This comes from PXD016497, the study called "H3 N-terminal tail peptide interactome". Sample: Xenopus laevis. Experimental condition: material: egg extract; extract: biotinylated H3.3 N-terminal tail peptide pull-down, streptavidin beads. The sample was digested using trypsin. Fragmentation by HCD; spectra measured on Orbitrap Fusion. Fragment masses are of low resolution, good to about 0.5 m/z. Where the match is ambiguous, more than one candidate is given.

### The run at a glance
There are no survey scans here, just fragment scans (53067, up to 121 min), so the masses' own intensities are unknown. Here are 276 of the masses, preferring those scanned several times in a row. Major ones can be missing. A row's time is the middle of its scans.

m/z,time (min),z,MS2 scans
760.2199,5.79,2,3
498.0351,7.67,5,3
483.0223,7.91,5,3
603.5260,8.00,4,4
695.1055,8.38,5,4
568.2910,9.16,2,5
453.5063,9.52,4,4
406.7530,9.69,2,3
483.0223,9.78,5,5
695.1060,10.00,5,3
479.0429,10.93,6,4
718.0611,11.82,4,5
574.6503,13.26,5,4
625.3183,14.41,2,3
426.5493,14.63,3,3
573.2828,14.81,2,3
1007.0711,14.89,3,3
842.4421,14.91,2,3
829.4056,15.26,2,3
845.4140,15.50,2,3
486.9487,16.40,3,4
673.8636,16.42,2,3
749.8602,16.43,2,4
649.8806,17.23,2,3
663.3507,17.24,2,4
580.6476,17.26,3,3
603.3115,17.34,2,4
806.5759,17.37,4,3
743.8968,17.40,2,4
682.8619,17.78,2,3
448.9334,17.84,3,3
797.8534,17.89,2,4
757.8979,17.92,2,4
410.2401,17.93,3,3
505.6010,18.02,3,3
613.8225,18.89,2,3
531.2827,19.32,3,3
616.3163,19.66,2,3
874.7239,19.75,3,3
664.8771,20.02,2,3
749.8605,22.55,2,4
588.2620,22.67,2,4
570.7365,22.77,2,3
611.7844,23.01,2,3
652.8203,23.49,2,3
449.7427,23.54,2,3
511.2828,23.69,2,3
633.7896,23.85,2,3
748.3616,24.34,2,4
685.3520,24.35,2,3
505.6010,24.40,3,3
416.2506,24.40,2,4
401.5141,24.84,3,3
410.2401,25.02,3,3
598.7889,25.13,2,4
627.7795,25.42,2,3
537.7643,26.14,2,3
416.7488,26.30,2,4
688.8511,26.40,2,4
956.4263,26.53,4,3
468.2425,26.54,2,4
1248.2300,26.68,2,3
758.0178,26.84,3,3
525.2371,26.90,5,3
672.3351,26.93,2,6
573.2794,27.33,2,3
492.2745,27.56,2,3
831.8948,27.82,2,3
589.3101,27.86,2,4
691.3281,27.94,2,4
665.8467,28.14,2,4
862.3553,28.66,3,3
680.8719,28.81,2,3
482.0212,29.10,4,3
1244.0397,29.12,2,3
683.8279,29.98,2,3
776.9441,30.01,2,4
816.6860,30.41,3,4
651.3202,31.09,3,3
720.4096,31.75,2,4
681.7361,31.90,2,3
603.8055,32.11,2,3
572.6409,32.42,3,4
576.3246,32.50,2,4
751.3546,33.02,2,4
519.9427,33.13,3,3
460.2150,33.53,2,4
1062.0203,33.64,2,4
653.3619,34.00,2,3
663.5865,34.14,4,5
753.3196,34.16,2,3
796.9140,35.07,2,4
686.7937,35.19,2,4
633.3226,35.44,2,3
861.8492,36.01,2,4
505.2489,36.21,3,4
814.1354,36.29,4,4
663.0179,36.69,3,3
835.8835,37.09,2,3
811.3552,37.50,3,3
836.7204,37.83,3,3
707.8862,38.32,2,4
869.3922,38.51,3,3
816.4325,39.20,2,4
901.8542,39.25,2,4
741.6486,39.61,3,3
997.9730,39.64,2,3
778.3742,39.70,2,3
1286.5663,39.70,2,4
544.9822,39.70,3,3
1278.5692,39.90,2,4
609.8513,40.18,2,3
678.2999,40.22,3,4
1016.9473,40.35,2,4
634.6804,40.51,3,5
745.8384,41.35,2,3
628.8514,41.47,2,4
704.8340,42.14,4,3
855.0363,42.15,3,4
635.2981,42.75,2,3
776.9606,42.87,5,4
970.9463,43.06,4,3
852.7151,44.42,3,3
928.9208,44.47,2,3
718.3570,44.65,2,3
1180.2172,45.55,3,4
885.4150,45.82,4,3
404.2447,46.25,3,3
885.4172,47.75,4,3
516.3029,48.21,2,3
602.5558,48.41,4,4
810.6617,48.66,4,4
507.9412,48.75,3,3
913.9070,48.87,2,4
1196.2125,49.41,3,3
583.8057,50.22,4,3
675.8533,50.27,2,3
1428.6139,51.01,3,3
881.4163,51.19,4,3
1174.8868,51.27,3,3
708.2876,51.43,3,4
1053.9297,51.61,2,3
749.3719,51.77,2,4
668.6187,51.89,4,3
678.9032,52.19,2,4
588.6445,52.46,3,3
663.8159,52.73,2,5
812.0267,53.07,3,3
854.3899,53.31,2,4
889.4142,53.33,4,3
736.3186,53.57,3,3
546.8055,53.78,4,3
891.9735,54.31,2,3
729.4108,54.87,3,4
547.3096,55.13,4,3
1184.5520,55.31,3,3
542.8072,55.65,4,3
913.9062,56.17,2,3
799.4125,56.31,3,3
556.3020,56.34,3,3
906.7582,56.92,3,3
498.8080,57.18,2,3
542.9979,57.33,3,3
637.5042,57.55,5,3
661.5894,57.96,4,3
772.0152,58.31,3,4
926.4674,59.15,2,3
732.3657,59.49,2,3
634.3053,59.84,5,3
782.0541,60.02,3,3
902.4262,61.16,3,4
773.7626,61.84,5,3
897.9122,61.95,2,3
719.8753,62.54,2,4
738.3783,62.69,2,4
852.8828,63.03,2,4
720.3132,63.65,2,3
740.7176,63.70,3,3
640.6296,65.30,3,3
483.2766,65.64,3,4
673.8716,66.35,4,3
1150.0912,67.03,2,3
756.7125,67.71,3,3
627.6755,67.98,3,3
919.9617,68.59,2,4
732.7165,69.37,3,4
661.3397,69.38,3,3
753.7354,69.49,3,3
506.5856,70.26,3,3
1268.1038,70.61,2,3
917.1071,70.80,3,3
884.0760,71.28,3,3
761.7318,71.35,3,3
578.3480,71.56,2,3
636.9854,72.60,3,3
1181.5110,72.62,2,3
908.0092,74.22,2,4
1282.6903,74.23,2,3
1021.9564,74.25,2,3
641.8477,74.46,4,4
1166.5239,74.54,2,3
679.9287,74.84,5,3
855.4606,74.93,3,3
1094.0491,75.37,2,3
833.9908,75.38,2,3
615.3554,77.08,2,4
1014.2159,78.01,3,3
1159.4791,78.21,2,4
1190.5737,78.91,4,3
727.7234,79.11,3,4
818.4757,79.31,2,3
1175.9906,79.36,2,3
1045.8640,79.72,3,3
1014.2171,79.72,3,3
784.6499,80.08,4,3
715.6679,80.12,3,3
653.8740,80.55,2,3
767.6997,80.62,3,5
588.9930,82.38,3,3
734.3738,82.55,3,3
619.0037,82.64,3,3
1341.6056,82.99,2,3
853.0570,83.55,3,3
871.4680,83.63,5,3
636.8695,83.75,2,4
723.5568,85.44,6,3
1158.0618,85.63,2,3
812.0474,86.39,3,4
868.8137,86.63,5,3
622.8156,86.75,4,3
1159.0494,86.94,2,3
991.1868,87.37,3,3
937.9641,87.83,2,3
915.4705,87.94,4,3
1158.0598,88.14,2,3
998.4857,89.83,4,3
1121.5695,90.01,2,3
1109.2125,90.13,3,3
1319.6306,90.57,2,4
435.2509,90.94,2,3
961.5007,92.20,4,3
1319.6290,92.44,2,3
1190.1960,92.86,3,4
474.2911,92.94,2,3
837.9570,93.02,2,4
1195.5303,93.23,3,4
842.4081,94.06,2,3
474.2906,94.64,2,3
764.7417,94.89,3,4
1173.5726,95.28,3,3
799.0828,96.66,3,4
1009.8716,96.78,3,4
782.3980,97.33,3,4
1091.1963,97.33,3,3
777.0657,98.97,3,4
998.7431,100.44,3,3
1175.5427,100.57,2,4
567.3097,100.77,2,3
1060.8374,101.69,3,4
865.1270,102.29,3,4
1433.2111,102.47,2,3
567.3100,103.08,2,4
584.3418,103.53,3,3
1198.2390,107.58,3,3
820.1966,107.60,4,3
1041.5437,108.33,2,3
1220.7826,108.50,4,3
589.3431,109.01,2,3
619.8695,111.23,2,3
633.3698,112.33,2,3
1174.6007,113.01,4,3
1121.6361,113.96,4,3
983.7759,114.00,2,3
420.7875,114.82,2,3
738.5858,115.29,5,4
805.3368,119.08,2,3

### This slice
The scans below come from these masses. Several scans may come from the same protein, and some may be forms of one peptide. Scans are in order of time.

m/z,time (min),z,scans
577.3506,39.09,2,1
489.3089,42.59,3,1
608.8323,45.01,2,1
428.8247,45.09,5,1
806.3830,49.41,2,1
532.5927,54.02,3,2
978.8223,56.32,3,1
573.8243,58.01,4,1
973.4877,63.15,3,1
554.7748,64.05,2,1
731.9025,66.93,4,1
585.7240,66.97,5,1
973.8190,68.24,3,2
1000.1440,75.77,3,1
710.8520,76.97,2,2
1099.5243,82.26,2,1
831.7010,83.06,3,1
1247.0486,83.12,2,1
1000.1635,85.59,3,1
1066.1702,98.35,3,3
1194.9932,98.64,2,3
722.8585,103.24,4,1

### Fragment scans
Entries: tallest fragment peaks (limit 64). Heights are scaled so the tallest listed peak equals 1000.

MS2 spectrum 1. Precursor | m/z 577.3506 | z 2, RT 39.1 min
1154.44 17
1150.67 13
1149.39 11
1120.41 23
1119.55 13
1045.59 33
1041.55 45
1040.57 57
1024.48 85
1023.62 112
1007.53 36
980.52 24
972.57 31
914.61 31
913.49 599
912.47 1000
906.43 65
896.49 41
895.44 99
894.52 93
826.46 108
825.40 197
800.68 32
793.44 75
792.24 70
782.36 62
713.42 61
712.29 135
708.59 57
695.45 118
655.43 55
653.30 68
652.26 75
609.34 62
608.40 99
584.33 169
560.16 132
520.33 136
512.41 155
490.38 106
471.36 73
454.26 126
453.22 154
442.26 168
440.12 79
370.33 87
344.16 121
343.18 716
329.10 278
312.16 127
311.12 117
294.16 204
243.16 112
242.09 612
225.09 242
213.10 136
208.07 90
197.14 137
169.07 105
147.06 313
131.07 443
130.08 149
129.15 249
Interpretation: LQSLQLQPVK (0.99)
From: Sterol carrier protein 2-like (LOC108715604, A0A8J1KJD2)
Fragment matches:
147.06,y1
343.18,y3
471.36,y4
584.33,y5
712.29,y6
825.40,y7
912.47,y8
1040.57,y9
242.09,b2
329.10,b3
442.26,b4
1007.53,b9
129.15,y1-H2O
453.22,y4-H2O
695.45,y6-NH3
894.52,y8-H2O
895.44,y8-NH3
1023.62,y9-NH3
225.09,b2-NH3
311.12,b3-H2O
312.16,b3-NH3
793.44,b7-H2O
655.43,a6
713.42,y6 13C
826.46,y7 13C
896.49,y8-NH3 13C
913.49,y8 13C
1024.48,y9-NH3 13C
1041.55,y9 13C

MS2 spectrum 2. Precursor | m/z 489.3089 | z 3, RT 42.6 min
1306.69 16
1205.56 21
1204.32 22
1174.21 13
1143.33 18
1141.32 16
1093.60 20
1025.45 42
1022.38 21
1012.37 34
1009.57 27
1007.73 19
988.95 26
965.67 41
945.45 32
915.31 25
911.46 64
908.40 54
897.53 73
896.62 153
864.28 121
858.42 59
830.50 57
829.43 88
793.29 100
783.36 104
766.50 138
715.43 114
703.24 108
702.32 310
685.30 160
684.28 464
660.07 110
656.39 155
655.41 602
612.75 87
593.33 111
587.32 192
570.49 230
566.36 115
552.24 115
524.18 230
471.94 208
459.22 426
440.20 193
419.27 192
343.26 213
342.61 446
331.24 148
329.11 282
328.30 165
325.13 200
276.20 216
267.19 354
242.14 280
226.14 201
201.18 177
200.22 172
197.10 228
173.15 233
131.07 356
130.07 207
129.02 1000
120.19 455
Compared with scan 1, this peptide measures about 312.22 Da heavier. Recurring here: scan 1's b2 and b3. Shifted by that mass: that scan's y1 to 459.22 (y4 here), y3 to 655.41 (y6 here), y4 to 783.36 (y7 here), y5 to 896.62 (y8 here).
Interpretation: LQSLQLQPVKAKL (0.99)
From: Sterol carrier protein 2-like (LOC108715604, A0A8J1KJD2)
Fragment matches:
131.07,y2++
331.24,y3
459.22,y4
655.41,y6
328.30,y6++
783.36,y7
896.62,y8
612.75,y11++
242.14,b2
329.11,b3
908.40,b8
552.24,b5-H2O
342.61,b6++ or y9+++
656.39,y6 13C
897.53,y8 13C

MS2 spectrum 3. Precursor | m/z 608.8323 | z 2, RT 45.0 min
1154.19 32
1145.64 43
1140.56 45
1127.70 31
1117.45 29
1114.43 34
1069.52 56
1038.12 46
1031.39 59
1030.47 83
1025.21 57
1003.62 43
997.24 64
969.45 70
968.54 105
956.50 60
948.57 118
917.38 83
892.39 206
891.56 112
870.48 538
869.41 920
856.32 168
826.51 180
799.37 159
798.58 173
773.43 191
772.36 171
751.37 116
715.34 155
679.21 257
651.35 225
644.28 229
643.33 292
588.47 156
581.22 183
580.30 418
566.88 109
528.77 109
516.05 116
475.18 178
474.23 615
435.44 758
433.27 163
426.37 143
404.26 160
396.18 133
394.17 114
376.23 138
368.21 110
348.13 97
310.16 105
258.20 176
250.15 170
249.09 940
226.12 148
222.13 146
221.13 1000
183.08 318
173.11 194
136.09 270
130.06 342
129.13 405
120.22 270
Interpretation: TFVPGAGLPTEK (0.99)
From: MGC81833 protein (snrpa1.S, Q641E8)
Fragment matches:
474.23,y4
644.28,y6
715.34,y7
772.36,y8
869.41,y9
435.44,y9++
968.54,y10
249.09,b2
348.13,b3
129.13,y1-H2O
426.37,y9-H2O++
221.13,a2
475.18,y4 13C
870.48,y9 13C
969.45,y10 13C

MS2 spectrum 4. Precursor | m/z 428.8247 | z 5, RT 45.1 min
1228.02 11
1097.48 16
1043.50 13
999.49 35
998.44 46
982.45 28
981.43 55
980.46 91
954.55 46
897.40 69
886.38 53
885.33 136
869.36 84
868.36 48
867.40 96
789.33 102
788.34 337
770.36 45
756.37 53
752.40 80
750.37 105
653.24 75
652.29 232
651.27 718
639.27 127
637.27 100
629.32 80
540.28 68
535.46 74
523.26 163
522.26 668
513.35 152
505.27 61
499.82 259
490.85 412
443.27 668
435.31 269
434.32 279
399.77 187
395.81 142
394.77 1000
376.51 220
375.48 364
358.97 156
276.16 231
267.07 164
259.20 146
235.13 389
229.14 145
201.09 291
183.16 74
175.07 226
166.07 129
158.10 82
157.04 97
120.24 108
Interpretation: LDLHRDFTVASPHEFVTR (0.99)
From: acetyl-CoA carboxylase (LOC108715603, A0A1L8HZX3)
Fragment matches:
175.07,y1
276.16,y2
522.26,y4
651.27,y5
788.34,y6
394.77,y6++
885.33,y7
443.27,y7++
1043.50,y9
229.14,b2
750.37,b6
897.40,b7
998.44,b8
499.82,b8++
1097.48,b9
157.04,y1-H2O
259.20,y2-NH3
505.27,y4-NH3
770.36,y6-H2O
867.40,y7-H2O
954.55,y8-H2O
513.35,y9-H2O++
980.46,b8-H2O
201.09,a2
375.48,b6++ or y10-H2O+++
523.26,y4 13C
652.29,y5 13C
789.33,y6 13C
886.38,y7 13C
999.49,b8 13C

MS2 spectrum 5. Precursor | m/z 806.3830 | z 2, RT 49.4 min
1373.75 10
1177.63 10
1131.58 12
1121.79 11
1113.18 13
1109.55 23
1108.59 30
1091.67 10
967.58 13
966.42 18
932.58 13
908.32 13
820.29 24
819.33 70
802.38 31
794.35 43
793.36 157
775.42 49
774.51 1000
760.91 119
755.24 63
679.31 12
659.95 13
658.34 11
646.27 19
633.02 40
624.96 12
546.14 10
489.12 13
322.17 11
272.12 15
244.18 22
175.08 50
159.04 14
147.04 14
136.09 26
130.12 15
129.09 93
Interpretation: M[Oxidation]AERAEDFPNLFR (0.99)
From: acetyl-CoA carboxylase (LOC108715603, A0A1L8HZX3)
Fragment matches:
175.08,y1
322.17,y2
793.36,y6
1108.59,y9
633.02,y10++
819.33,b7
802.38,b7-NH3
794.35,y6 13C
820.29,b7 13C
1109.55,y9 13C

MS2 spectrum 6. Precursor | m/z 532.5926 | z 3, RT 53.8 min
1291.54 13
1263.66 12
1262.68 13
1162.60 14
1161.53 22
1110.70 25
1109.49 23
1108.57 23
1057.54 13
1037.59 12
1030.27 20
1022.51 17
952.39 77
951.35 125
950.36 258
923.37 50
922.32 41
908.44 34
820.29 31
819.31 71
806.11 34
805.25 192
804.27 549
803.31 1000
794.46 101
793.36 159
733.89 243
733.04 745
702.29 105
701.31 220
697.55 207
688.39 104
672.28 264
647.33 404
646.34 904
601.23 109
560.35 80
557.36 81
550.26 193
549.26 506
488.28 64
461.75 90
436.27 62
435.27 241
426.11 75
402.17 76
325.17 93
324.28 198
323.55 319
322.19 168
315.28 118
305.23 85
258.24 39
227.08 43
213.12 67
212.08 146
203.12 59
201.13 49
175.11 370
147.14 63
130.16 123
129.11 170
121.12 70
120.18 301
Against scan 5, this peptide measures about 16.00 Da lighter. The peaks in common include scan 5's y1, y2, y6 and y9. Shifted by that mass: that scan's b7 to 803.31.
Interpretation: MAERAEDFPNLFR (0.99)
From: acetyl-CoA carboxylase (LOC108715603, A0A1L8HZX3)
Fragment matches:
175.11,y1
322.19,y2
435.27,y3
549.26,y4
646.34,y5
323.55,y5++
793.36,y6
908.44,y7
1037.59,y8
1108.57,y9
697.55,y11++
733.04,y12++
203.12,b2
488.28,b4
803.31,b7
402.17,b7++
950.36,b8
1161.53,b10
305.23,y2-NH3
688.39,b6 or y11-H2O++
120.18,Imm-F
436.27,y3 13C
550.26,y4 13C
647.33,y5 13C
794.46,y6 13C
804.27,b7 13C
951.35,b8 13C
1162.60,b10 13C

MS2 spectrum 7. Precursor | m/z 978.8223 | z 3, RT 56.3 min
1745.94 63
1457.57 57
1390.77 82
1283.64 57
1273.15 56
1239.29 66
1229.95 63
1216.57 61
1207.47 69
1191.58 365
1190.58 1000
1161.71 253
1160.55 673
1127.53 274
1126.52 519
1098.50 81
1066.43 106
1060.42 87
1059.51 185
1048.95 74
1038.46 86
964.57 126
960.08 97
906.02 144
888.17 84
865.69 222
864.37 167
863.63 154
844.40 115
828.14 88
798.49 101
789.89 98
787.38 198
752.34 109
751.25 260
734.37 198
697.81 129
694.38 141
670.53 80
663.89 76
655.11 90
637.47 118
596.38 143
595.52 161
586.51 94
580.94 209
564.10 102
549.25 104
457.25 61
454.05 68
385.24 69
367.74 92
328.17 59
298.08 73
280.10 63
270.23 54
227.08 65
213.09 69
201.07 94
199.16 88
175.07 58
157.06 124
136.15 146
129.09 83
Interpretation: RNSQTSLGSQTPSLSSLPETEPLTTM[Oxidation]R (0.99)
From: acetyl-CoA carboxylase (LOC108715603, A0A1L8HZX3)
Fragment matches:
175.07,y1
637.47,y5
734.37,y6
367.74,y6++
964.57,y8
1190.58,y10
1390.77,y12
888.17,y16++
136.15,b2++
787.38,b7
844.40,b8
1059.51,b10
1160.55,b11
580.94,b11++
157.06,y1-H2O
663.89,b13-H2O++
129.09,a1
1060.42,b10 13C
1161.71,b11 13C
1191.58,y10 13C

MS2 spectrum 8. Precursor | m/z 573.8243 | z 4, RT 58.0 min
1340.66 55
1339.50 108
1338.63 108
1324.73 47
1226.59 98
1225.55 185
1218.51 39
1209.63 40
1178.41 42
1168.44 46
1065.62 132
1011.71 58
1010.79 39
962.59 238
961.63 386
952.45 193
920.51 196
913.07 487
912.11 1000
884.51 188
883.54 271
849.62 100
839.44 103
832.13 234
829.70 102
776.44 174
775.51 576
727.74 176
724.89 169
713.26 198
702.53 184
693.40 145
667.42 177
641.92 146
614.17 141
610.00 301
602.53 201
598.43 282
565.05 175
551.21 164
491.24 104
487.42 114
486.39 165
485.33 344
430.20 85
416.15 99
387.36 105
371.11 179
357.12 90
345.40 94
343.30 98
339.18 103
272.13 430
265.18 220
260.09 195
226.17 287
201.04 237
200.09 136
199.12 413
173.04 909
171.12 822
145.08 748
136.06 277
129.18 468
Interpretation: TAVVVGCITDDVRIHDIPKLK (0.99)
From: Large ribosomal subunit protein uL15/eL18 domain-containing protein (XELAEV_18035926mg, A0A974CHT5)
Fragment matches:
260.09,y2
485.33,y4
598.43,y5
357.12,y6++
610.00,y10++
667.42,y11++
724.89,y12++
775.51,y13++
832.13,y14++
883.54,y15++
912.11,y16++
961.63,y17++
1010.79,y18++
173.04,b2
272.13,b3
371.11,b4
145.08,a2

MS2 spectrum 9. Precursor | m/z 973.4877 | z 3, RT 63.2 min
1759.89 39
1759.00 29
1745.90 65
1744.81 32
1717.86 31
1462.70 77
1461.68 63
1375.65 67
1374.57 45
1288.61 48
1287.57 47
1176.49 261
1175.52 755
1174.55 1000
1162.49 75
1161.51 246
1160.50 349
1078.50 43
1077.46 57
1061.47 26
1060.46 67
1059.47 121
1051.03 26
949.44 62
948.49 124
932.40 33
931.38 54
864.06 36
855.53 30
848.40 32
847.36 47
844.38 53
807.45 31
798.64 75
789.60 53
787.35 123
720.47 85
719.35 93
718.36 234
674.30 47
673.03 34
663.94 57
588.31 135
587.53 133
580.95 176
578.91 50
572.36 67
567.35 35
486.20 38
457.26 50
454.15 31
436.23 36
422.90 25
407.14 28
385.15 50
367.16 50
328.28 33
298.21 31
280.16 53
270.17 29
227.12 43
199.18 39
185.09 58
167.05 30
Against scan 7, this peptide measures about 16.00 Da lighter. The peaks in common include that scan's b7, b8, b10, b11 and b11++. Moved by the same mass: scan 7's y6 to 718.36, y8 to 948.49, y10 to 1174.55, y12 to 1374.57.
Interpretation: RNSQTSLGSQTPSLSSLPETEPLTTMR (0.99)
From: acetyl-CoA carboxylase (LOC108715603, A0A1L8HZX3)
Fragment matches:
407.14,y3
718.36,y6
847.36,y7
948.49,y8
1077.46,y9
1174.55,y10
1287.57,y11
1374.57,y12
1461.68,y13
1759.00,y16
486.20,b4
674.30,b6
787.35,b7
844.38,b8
422.90,b8++
1059.47,b10
1160.50,b11
580.95,b11++
673.03,b13++
1744.81,b17
663.94,b13-H2O++
807.45,b16-H2O++
864.06,b17-H2O++
719.35,y6 13C
848.40,y7 13C
949.44,y8 13C
1078.50,y9 13C
1161.51,b11 13C
1175.52,y10 13C
1759.89,y16 13C

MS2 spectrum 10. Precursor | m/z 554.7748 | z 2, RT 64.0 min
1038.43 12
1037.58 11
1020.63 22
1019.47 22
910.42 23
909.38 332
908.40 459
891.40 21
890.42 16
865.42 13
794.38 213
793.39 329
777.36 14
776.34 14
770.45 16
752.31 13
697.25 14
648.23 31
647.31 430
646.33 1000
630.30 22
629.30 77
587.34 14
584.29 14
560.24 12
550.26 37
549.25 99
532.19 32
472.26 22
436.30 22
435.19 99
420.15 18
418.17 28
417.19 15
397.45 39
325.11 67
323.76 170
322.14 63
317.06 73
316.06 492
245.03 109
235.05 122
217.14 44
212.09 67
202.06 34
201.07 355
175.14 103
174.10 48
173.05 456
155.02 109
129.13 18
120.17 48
Against scan 6, this peptide measures about 487.22 Da lighter. The peaks in common include that scan's y1, y2, y3, y4, y5, y5++, y6 and y7. Shifted by that mass: scan 6's b7 to 316.06 (b3 here).
Interpretation: AEDFPNLFR (0.99)
From: acetyl-CoA carboxylase (LOC108715603, A0A1L8HZX3)
Fragment matches:
175.14,y1
322.14,y2
435.19,y3
549.25,y4
646.33,y5
323.76,y5++
793.39,y6
397.45,y6++
908.40,y7
201.07,b2
316.06,b3
560.24,b5
417.19,y3-H2O
418.17,y3-NH3
629.30,y5-NH3
890.42,y7-H2O
891.40,y7-NH3
1019.47,y8-H2O
173.05,a2
120.17,Imm-F
436.30,y3 13C
550.26,y4 13C
630.30,y5-NH3 13C
647.31,y5 13C
794.38,y6 13C
909.38,y7 13C

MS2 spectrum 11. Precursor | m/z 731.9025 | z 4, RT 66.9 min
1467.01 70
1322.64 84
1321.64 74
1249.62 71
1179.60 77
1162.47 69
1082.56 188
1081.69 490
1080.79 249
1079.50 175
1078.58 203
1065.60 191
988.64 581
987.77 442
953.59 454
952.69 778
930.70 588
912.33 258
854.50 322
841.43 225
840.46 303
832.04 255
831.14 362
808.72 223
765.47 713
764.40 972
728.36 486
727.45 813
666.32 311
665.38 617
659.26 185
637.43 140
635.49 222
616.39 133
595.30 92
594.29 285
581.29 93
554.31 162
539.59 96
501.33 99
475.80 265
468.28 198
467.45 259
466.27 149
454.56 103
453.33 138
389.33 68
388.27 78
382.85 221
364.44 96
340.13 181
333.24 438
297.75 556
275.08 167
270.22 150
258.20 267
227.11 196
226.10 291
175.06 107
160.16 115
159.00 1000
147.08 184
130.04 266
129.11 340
Interpretation: RIPVQAVWAGWGHASENPKLPELLQK (0.99)
From: acetyl-CoA carboxylase (LOC108715603, A0A1L8HZX3)
Fragment matches:
147.08,y1
275.08,y2
388.27,y3
501.33,y4
364.44,y6++
840.46,y7
1065.60,y9
1179.60,y10
831.14,y15++
554.31,y15+++
616.39,y16+++
952.69,y17++
635.49,y17+++
987.77,y18++
659.26,y18+++
270.22,b2
466.27,b4
594.29,b5
297.75,b5++
665.38,b6
333.24,b6++
764.40,b7
382.85,b7++
475.80,b8++
1078.58,b10
1321.64,b12
930.70,b17++
129.11,a1
539.59,b15+++ or b10++
808.72,b22+++ or b15++
159.00,Imm-W
595.30,b5 13C
666.32,b6 13C
1079.50,b10 13C

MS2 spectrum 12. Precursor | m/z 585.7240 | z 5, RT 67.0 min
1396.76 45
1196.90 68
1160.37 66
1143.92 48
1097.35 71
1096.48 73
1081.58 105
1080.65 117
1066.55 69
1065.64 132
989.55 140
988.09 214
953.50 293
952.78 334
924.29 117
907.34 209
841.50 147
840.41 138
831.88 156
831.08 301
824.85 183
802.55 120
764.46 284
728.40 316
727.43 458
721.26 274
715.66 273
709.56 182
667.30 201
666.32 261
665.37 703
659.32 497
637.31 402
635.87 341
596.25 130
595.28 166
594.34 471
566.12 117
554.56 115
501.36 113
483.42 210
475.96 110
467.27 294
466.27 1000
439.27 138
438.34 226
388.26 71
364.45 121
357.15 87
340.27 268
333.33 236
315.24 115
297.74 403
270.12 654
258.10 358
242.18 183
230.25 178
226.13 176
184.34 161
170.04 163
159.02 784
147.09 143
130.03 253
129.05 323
The same neutral mass as scan 11, at another charge and at about the same time. Recurring here: that scan's y6++, y7, y9, y15++, y15+++, y17++, y18++ and y18+++.
Interpretation: RIPVQAVWAGWGHASENPKLPELLQK (0.99)
From: acetyl-CoA carboxylase (LOC108715603, A0A1L8HZX3)
Fragment matches:
147.09,y1
388.26,y3
501.36,y4
727.43,y6
364.45,y6++
840.41,y7
1065.64,y9
802.55,y14++
831.08,y15++
554.56,y15+++
924.29,y16++
952.78,y17++
988.09,y18++
659.32,y18+++
270.12,b2
184.34,b3++
466.27,b4
594.34,b5
297.74,b5++
665.37,b6
333.33,b6++
764.46,b7
475.96,b8++
258.10,y2-NH3
242.18,a2
129.05,a1 or y1-H2O
159.02,Imm-W
467.27,b4 13C
595.28,b5 13C
666.32,b6 13C
1066.55,y9 13C

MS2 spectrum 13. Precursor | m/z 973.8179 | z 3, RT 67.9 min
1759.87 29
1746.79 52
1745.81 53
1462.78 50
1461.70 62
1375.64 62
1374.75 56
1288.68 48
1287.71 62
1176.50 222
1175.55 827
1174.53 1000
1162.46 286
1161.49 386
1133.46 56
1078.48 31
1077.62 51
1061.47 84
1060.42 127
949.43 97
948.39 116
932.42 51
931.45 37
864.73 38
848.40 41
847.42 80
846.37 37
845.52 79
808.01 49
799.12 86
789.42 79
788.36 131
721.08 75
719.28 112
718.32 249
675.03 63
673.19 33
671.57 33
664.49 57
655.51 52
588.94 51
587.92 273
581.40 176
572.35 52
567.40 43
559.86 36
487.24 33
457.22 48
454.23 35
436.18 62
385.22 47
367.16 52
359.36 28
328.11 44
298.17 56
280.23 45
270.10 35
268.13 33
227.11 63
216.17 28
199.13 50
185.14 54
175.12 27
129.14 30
Relative to scan 9, the neutral mass is about 0.99 Da heavier. Shared peaks include scan 9's y6, y7, y8, y9, y10, y11, y12 and y13.
Interpretation: RN[Deamidated]SQTSLGSQTPSLSSLPETEPLTTMR (0.65); else RNSQ[Deamidated]TSLGSQTPSLSSLPETEPLTTMR (0.30)
These differ only in where the modification sits.
From: acetyl-CoA carboxylase (LOC108715603, A0A1L8HZX3)
Fragment matches for the leading candidate:
175.12,y1
718.32,y6
847.42,y7
948.39,y8
1077.62,y9
1174.53,y10
587.92,y10++
1287.71,y11
1374.75,y12
1461.70,y13
487.24,b4
788.36,b7
932.42,b9
1060.42,b10
1161.49,b11
581.40,b11++
673.19,b13++
1745.81,b17
931.45,y8-NH3
808.01,b16-H2O++
129.14,a1
1133.46,a11
719.28,y6 13C
789.42,b7 13C
848.40,y7 13C
1061.47,b10 13C
1078.48,y9 13C
1162.46,b11 13C
1175.55,y10 13C
1288.68,y11 13C
1462.78,y13 13C
1746.79,b17 13C

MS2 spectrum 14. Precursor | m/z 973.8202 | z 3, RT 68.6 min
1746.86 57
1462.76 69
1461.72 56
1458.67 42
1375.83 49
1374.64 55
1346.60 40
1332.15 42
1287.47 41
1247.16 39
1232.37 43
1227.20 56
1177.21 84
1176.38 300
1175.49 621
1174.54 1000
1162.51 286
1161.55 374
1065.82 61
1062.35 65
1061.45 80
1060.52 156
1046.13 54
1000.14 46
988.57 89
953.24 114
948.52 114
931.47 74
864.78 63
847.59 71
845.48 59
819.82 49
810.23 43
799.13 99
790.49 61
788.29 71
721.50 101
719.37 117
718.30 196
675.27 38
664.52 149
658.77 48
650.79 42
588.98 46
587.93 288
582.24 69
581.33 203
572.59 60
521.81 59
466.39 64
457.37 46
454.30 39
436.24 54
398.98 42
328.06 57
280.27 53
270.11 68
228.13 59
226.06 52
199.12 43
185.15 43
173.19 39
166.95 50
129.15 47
Against scan 9, this peptide measures about 1.00 Da heavier. The peaks in common include scan 9's b11++, y6, y7, y8, y10, y11, y12 and y13.
Interpretation: RN[Deamidated]SQTSLGSQTPSLSSLPETEPLTTMR (0.50); else RNSQ[Deamidated]TSLGSQTPSLSSLPETEPLTTMR (0.40)
These differ only in where the modification sits.
From: acetyl-CoA carboxylase (LOC108715603, A0A1L8HZX3)
Fragment matches for the leading candidate:
718.30,y6
847.59,y7
948.52,y8
1174.54,y10
587.93,y10++
1287.47,y11
1374.64,y12
1461.72,y13
675.27,b6
788.29,b7
845.48,b8
1060.52,b10
1161.55,b11
581.33,b11++
1458.67,b14
931.47,y8-NH3
664.52,b13-H2O++
129.15,a1
719.37,y6 13C
1061.45,b10 13C
1162.51,b11 13C
1175.49,y10 13C
1375.83,y12 13C

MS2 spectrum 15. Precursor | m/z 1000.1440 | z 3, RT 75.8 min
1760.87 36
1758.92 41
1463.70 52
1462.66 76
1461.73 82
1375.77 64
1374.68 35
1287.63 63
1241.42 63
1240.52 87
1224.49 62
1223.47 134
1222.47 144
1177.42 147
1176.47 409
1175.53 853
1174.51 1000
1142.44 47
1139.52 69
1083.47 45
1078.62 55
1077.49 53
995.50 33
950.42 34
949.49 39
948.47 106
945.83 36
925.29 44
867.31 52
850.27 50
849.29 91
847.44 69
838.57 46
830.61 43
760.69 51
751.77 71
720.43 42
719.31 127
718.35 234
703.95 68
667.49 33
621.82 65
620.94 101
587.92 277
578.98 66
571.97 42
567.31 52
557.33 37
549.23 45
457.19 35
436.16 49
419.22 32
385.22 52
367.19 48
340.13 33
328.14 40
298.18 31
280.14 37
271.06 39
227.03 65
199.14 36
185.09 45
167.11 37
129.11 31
Against scan 9, the neutral mass is about 79.97 Da heavier. Recurring here: that scan's y7, y8, y9, y10, y11, y12, y13 and y16. Shifted by that mass, divided by the ion's charge: that scan's b7 to 867.31, b10 to 1139.52, b11 to 1240.52, b11++ to 620.94.
Interpretation: RNS[Phospho]QTSLGSQTPSLSSLPETEPLTTMR (0.70); else RNSQT[Phospho]SLGSQTPSLSSLPETEPLTTMR (0.20); else RNSQTS[Phospho]LGSQTPSLSSLPETEPLTTMR (0.05)
These differ only in where the modification sits.
From: acetyl-CoA carboxylase (LOC108715603, A0A1L8HZX3)
Fragment matches for the leading candidate:
718.35,y6
847.44,y7
948.47,y8
1077.49,y9
1174.51,y10
587.92,y10++
1287.63,y11
1374.68,y12
1461.73,y13
1758.92,y16
271.06,b2
867.31,b7
1139.52,b10
1240.52,b11
620.94,b11++
340.13,b3-H3PO4
549.23,b4-NH3
849.29,b7-H2O
385.22,b7-H3PO4++
457.19,b9-H3PO4++
1222.47,b11-H2O
571.97,b11-H3PO4++
703.95,b13-H2O++
129.11,a1
719.31,y6 13C
949.49,y8 13C
1175.53,y10 13C
1241.42,b11 13C
1462.66,y13 13C

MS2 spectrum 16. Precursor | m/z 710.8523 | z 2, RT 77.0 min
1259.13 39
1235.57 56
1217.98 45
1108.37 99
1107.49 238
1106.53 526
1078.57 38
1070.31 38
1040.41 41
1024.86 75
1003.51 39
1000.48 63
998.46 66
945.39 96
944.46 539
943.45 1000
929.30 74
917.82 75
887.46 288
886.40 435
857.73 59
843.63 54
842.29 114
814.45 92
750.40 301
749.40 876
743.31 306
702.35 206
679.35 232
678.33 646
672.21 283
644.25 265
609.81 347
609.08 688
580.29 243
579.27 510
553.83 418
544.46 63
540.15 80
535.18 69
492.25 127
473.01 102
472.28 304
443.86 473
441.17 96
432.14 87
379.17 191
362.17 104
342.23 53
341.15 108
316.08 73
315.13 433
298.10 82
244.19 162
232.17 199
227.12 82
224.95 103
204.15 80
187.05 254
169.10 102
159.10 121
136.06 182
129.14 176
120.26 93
Interpretation: ADQYGHAVSLFGR (0.99)
From: acetyl-CoA carboxylase (LOC108715603, A0A1L8HZX3)
Fragment matches:
232.17,y2
379.17,y3
492.25,y4
579.27,y5
678.33,y6
749.40,y7
886.40,y8
443.86,y8++
943.45,y9
472.28,y9++
1106.53,y10
553.83,y10++
187.05,b2
315.13,b3
535.18,b5
672.21,b6
743.31,b7
842.29,b8
929.30,b9
362.17,y3-NH3
169.10,b2-H2O
298.10,b3-NH3
159.10,a2
644.25,a6
136.06,Imm-Y
580.29,y5 13C
679.35,y6 13C
750.40,y7 13C
887.46,y8 13C
944.46,y9 13C
1107.49,y10 13C

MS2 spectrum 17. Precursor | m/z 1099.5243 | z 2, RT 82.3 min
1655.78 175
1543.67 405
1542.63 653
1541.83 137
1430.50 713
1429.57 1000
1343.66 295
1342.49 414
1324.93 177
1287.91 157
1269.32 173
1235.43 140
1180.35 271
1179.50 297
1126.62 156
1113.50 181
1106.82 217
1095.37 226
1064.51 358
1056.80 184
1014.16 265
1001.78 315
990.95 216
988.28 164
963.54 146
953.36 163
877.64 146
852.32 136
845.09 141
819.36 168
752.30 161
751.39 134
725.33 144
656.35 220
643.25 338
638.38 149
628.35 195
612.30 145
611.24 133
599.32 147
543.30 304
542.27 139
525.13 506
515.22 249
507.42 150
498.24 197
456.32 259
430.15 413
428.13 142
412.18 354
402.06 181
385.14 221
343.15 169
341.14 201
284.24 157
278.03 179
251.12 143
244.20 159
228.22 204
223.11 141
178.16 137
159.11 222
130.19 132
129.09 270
Interpretation: LSDGGLLLSYDGNSYTTYMK (0.99)
From: acetyl-CoA carboxylase (LOC108715603, A0A1L8HZX3)
Fragment matches:
278.03,y2
542.27,y4
643.25,y5
1064.51,y9
1179.50,y10
1342.49,y11
1429.57,y12
1542.63,y13
1655.78,y14
430.15,b5
543.30,b6
656.35,b7
129.09,y1-H2O
819.36,y14-H2O++
412.18,b5-H2O
638.38,b7-H2O
751.39,b8-H2O
515.22,a6
628.35,a7
525.13,b6-H2O or y4-NH3
1180.35,y10 13C
1343.66,y11 13C
1430.50,y12 13C
1543.67,y13 13C

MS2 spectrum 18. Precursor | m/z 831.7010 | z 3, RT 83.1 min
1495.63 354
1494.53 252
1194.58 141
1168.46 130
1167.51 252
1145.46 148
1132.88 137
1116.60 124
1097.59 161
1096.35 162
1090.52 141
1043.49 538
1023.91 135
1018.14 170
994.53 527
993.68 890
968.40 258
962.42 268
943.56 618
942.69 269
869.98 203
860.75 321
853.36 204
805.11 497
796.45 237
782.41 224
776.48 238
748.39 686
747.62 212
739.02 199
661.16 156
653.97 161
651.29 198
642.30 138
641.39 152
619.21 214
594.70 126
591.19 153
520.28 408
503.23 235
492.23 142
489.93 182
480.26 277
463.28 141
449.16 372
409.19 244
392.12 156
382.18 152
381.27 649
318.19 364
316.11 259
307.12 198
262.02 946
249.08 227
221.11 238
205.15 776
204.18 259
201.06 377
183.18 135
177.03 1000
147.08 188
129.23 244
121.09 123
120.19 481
Interpretation: GFGFVTFENPDDAKDAMMAMNGK (0.99)
From: Cold-inducible RNA-binding protein B (cirbp-b, Q9DED4)
Fragment matches:
147.08,y1
204.18,y2
318.19,y3
449.16,y4
520.28,y5
651.29,y6
782.41,y7
853.36,y8
968.40,y9
1167.51,y11
1494.53,y14
747.62,y14++
805.11,y15++
993.68,y18++
1116.60,y20++
205.15,b2
262.02,b3
409.19,b4
503.23,y5-NH3
177.03,a2
480.26,a5
1145.46,b21++ or y21++
120.19,Imm-F
1168.46,y11 13C

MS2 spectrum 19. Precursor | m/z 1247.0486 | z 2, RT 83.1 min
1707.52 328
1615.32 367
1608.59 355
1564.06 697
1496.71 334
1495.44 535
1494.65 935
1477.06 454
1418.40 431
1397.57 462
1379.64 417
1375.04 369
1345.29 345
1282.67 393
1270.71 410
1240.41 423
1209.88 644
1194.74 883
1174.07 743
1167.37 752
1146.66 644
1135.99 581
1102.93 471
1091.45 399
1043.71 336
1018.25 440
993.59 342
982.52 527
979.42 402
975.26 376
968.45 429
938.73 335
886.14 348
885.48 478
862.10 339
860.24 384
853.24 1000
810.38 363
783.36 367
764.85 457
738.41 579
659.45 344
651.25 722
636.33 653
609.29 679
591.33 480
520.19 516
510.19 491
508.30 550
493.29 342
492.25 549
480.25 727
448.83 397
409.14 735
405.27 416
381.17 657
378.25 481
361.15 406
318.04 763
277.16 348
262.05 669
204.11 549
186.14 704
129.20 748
Same neutral mass as scan 18, at another charge and at about the same time. The peaks in common include scan 18's y3, y5, y6, y8, y9, y11, y14 and y18++.
Interpretation: GFGFVTFENPDDAKDAMMAMNGK (0.99)
From: Cold-inducible RNA-binding protein B (cirbp-b, Q9DED4)
Fragment matches:
204.11,y2
318.04,y3
520.19,y5
651.25,y6
853.24,y8
968.45,y9
1167.37,y11
1282.67,y12
1397.57,y13
1494.65,y14
1608.59,y15
993.59,y18++
262.05,b3
409.14,b4
508.30,b5
609.29,b6
885.48,b8
381.17,a4
480.25,a5

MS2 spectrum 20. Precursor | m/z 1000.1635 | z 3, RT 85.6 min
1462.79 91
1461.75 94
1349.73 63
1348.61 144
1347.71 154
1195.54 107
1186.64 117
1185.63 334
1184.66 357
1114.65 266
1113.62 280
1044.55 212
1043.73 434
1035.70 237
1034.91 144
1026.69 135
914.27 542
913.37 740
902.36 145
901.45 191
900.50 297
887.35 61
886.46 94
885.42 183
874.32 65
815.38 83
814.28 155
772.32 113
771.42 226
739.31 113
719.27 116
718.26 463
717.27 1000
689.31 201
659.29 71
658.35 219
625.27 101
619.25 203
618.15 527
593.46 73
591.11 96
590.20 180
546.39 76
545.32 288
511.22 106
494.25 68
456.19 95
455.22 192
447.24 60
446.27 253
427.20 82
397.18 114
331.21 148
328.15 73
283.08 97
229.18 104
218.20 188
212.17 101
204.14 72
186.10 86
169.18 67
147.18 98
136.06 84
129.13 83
Interpretation: MADHYVPVPGGANNNNYANVELIVDIAK (0.99)
From: acetyl-CoA carboxylase (LOC108715603, A0A1L8HZX3)
Fragment matches:
147.18,y1
218.20,y2
331.21,y3
446.27,y4
545.32,y5
658.35,y6
771.42,y7
900.50,y8
1113.62,y10
1184.66,y11
1347.71,y12
1461.75,y13
1043.73,y20++
455.22,b4
618.15,b5
717.27,b6
814.28,b7
913.37,b8
1195.54,b12
129.13,y1-H2O
427.20,a4
590.20,a5
689.31,a6
885.42,a8
136.06,Imm-Y
447.24,y4 13C
546.39,y5 13C
619.25,b5 13C
659.29,y6 13C
718.26,b6 13C
772.32,y7 13C
815.38,b7 13C
901.45,y8 13C
914.27,b8 13C
1185.63,y11 13C
1348.61,y12 13C
1462.79,y13 13C

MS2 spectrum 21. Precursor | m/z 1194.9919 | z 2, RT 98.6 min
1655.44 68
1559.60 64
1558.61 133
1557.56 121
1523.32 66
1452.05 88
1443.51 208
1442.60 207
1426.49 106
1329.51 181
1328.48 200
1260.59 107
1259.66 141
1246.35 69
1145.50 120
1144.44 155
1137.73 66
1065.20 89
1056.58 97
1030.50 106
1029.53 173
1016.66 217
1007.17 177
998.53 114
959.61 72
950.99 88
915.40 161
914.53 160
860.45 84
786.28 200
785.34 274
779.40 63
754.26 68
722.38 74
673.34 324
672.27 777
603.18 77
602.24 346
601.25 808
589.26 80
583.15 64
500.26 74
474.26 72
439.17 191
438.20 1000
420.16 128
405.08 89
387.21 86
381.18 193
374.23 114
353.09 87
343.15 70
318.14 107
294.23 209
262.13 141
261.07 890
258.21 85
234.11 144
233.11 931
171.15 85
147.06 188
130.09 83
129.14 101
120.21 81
Interpretation: FILGSSEDNS[Phospho]DDDELAYGSFK (0.90)
From: acetyl-CoA carboxylase (LOC108715603, A0A1L8HZX3)
Fragment matches:
147.06,y1
294.23,y2
381.18,y3
438.20,y4
601.25,y5
672.27,y6
785.34,y7
914.53,y8
1029.53,y9
1144.44,y10
1259.66,y11
1426.49,y12
1655.44,y14
1065.20,y19++
261.07,b2
374.23,b3
129.14,y1-H2O
420.16,y4-H2O
583.15,y5-H2O
1328.48,y12-H3PO4
1442.60,y13-H3PO4
1557.56,y14-H3PO4
779.40,y14-H3PO4++
959.61,y18-H3PO4++
500.26,b5-H2O
233.11,a2
439.17,y4 13C
602.24,y5 13C
673.34,y6 13C
1030.50,y9 13C
1145.50,y10 13C
1260.59,y11 13C
1329.51,y12-H3PO4 13C
1443.51,y13-H3PO4 13C
1558.61,y14-H3PO4 13C

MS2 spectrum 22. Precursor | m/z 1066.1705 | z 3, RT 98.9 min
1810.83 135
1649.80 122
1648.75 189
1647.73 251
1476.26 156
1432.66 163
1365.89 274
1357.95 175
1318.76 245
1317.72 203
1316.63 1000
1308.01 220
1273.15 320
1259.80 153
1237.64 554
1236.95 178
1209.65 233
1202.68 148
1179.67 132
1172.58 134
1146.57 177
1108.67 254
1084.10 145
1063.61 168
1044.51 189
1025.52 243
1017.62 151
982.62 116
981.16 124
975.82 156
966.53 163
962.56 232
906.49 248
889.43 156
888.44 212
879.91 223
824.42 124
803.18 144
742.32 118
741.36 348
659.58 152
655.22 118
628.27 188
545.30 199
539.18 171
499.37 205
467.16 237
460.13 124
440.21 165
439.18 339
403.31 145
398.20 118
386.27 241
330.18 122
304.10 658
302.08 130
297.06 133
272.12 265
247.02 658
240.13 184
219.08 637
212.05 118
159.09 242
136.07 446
Interpretation: M[Oxidation]VGYVSAGTVEYLYSEDGSFHFLELNPR (0.99)
From: acetyl-CoA carboxylase (LOC108715603, A0A1L8HZX3)
Fragment matches:
272.12,y2
386.27,y3
499.37,y4
628.27,y5
741.36,y6
888.44,y7
1025.52,y8
1172.58,y9
1316.63,y11
1647.73,y14
824.42,y14++
1810.83,y15
962.56,y16++
1108.67,y18++
1236.95,y21++
1365.89,y24++
247.02,b2
304.10,b3
467.16,b4
219.08,a2
439.18,a4
136.07,Imm-Y
742.32,y6 13C
1317.72,y11 13C
1648.75,y14 13C

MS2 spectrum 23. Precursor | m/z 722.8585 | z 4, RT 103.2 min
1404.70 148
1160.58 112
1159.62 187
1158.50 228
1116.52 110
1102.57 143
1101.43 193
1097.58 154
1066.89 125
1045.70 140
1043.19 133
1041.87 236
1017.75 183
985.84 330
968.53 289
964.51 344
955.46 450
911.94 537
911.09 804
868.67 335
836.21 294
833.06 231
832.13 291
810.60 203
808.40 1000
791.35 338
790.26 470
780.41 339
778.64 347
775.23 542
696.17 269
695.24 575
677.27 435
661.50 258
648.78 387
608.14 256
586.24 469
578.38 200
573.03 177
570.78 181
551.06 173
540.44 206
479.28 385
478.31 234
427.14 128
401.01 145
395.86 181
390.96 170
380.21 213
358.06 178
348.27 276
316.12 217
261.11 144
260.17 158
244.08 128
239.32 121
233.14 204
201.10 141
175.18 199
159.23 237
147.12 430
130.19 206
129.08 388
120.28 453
Interpretation: HNQVESIFLSAIDLYGHQFCPDNLK (0.99)
From: acetyl-CoA carboxylase (LOC108715603, A0A1L8HZX3)
Fragment matches:
147.12,y1
260.17,y2
586.24,y5
964.51,y8
1101.43,y9
1158.50,y10
775.23,y13++
832.13,y14++
911.09,y16++
1097.58,y19++
380.21,b3
479.28,b4
695.24,b6
348.27,b6++
808.40,b7
955.46,b8
478.31,b8++
578.38,b10++
129.08,y1-H2O
677.27,b6-H2O
780.41,a7
661.50,b12-H2O++ or y11++
696.17,b6 13C
1102.57,y9 13C
1159.62,y10 13C

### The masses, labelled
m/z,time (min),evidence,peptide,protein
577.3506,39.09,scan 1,LQSLQLQPVK,Sterol carrier protein 2-like (A0A8J1KJD2)
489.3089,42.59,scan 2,LQSLQLQPVKAKL,Sterol carrier protein 2-like (A0A8J1KJD2)
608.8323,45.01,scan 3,TFVPGAGLPTEK,snrpa1.S
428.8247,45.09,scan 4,LDLHRDFTVASPHEFVTR,acetyl-CoA carboxylase (A0A1L8HZX3)
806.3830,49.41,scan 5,M[Oxidation]AERAEDFPNLFR,acetyl-CoA carboxylase (A0A1L8HZX3)
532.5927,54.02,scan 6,MAERAEDFPNLFR,acetyl-CoA carboxylase (A0A1L8HZX3)
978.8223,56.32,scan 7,RNSQTSLGSQTPSLSSLPETEPLTTM[Oxidation]R,acetyl-CoA carboxylase (A0A1L8HZX3)
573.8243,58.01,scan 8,TAVVVGCITDDVRIHDIPKLK,Large ribosomal subunit protein uL15/eL18 domain-containing protein (A0A974CHT5)
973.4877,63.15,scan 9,RNSQTSLGSQTPSLSSLPETEPLTTMR,acetyl-CoA carboxylase (A0A1L8HZX3)
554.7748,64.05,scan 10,AEDFPNLFR,acetyl-CoA carboxylase (A0A1L8HZX3)
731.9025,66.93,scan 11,RIPVQAVWAGWGHASENPKLPELLQK,acetyl-CoA carboxylase (A0A1L8HZX3)
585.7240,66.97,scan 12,RIPVQAVWAGWGHASENPKLPELLQK,acetyl-CoA carboxylase (A0A1L8HZX3)
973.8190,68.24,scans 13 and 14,RN[Deamidated]SQTSLGSQTPSLSSLPETEPLTTMR (site uncertain),acetyl-CoA carboxylase (A0A1L8HZX3)
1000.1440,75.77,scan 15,RNS[Phospho]QTSLGSQTPSLSSLPETEPLTTMR (site uncertain),acetyl-CoA carboxylase (A0A1L8HZX3)
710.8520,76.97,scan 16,ADQYGHAVSLFGR,acetyl-CoA carboxylase (A0A1L8HZX3)
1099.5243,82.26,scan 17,LSDGGLLLSYDGNSYTTYMK,acetyl-CoA carboxylase (A0A1L8HZX3)
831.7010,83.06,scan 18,GFGFVTFENPDDAKDAMMAMNGK,cirbp-b
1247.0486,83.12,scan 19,GFGFVTFENPDDAKDAMMAMNGK,cirbp-b
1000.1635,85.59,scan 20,MADHYVPVPGGANNNNYANVELIVDIAK,acetyl-CoA carboxylase (A0A1L8HZX3)
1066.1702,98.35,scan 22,M[Oxidation]VGYVSAGTVEYLYSEDGSFHFLELNPR,acetyl-CoA carboxylase (A0A1L8HZX3)
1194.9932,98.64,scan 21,FILGSSEDNS[Phospho]DDDELAYGSFK,acetyl-CoA carboxylase (A0A1L8HZX3)
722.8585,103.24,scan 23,HNQVESIFLSAIDLYGHQFCPDNLK,acetyl-CoA carboxylase (A0A1L8HZX3)

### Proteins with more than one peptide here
- Scans 1 and 2: 2 peptides of Sterol carrier protein 2-like (LOC108715604, A0A8J1KJD2). These scans cover residues 128-140 of its 140 residues.
- Scans 4, 5, 6, 7, 9, 10, 11, 12, 13, 14, 15, 16, 17, 20, 21, 22 and 23: 11 peptides of acetyl-CoA carboxylase (LOC108715603, A0A1L8HZX3). These scans cover residues 128-148, 152-178, 196-213, 273-326, 426-438, 467-479, 517-544, 812-831 and 1200-1224 of its 2426 residues.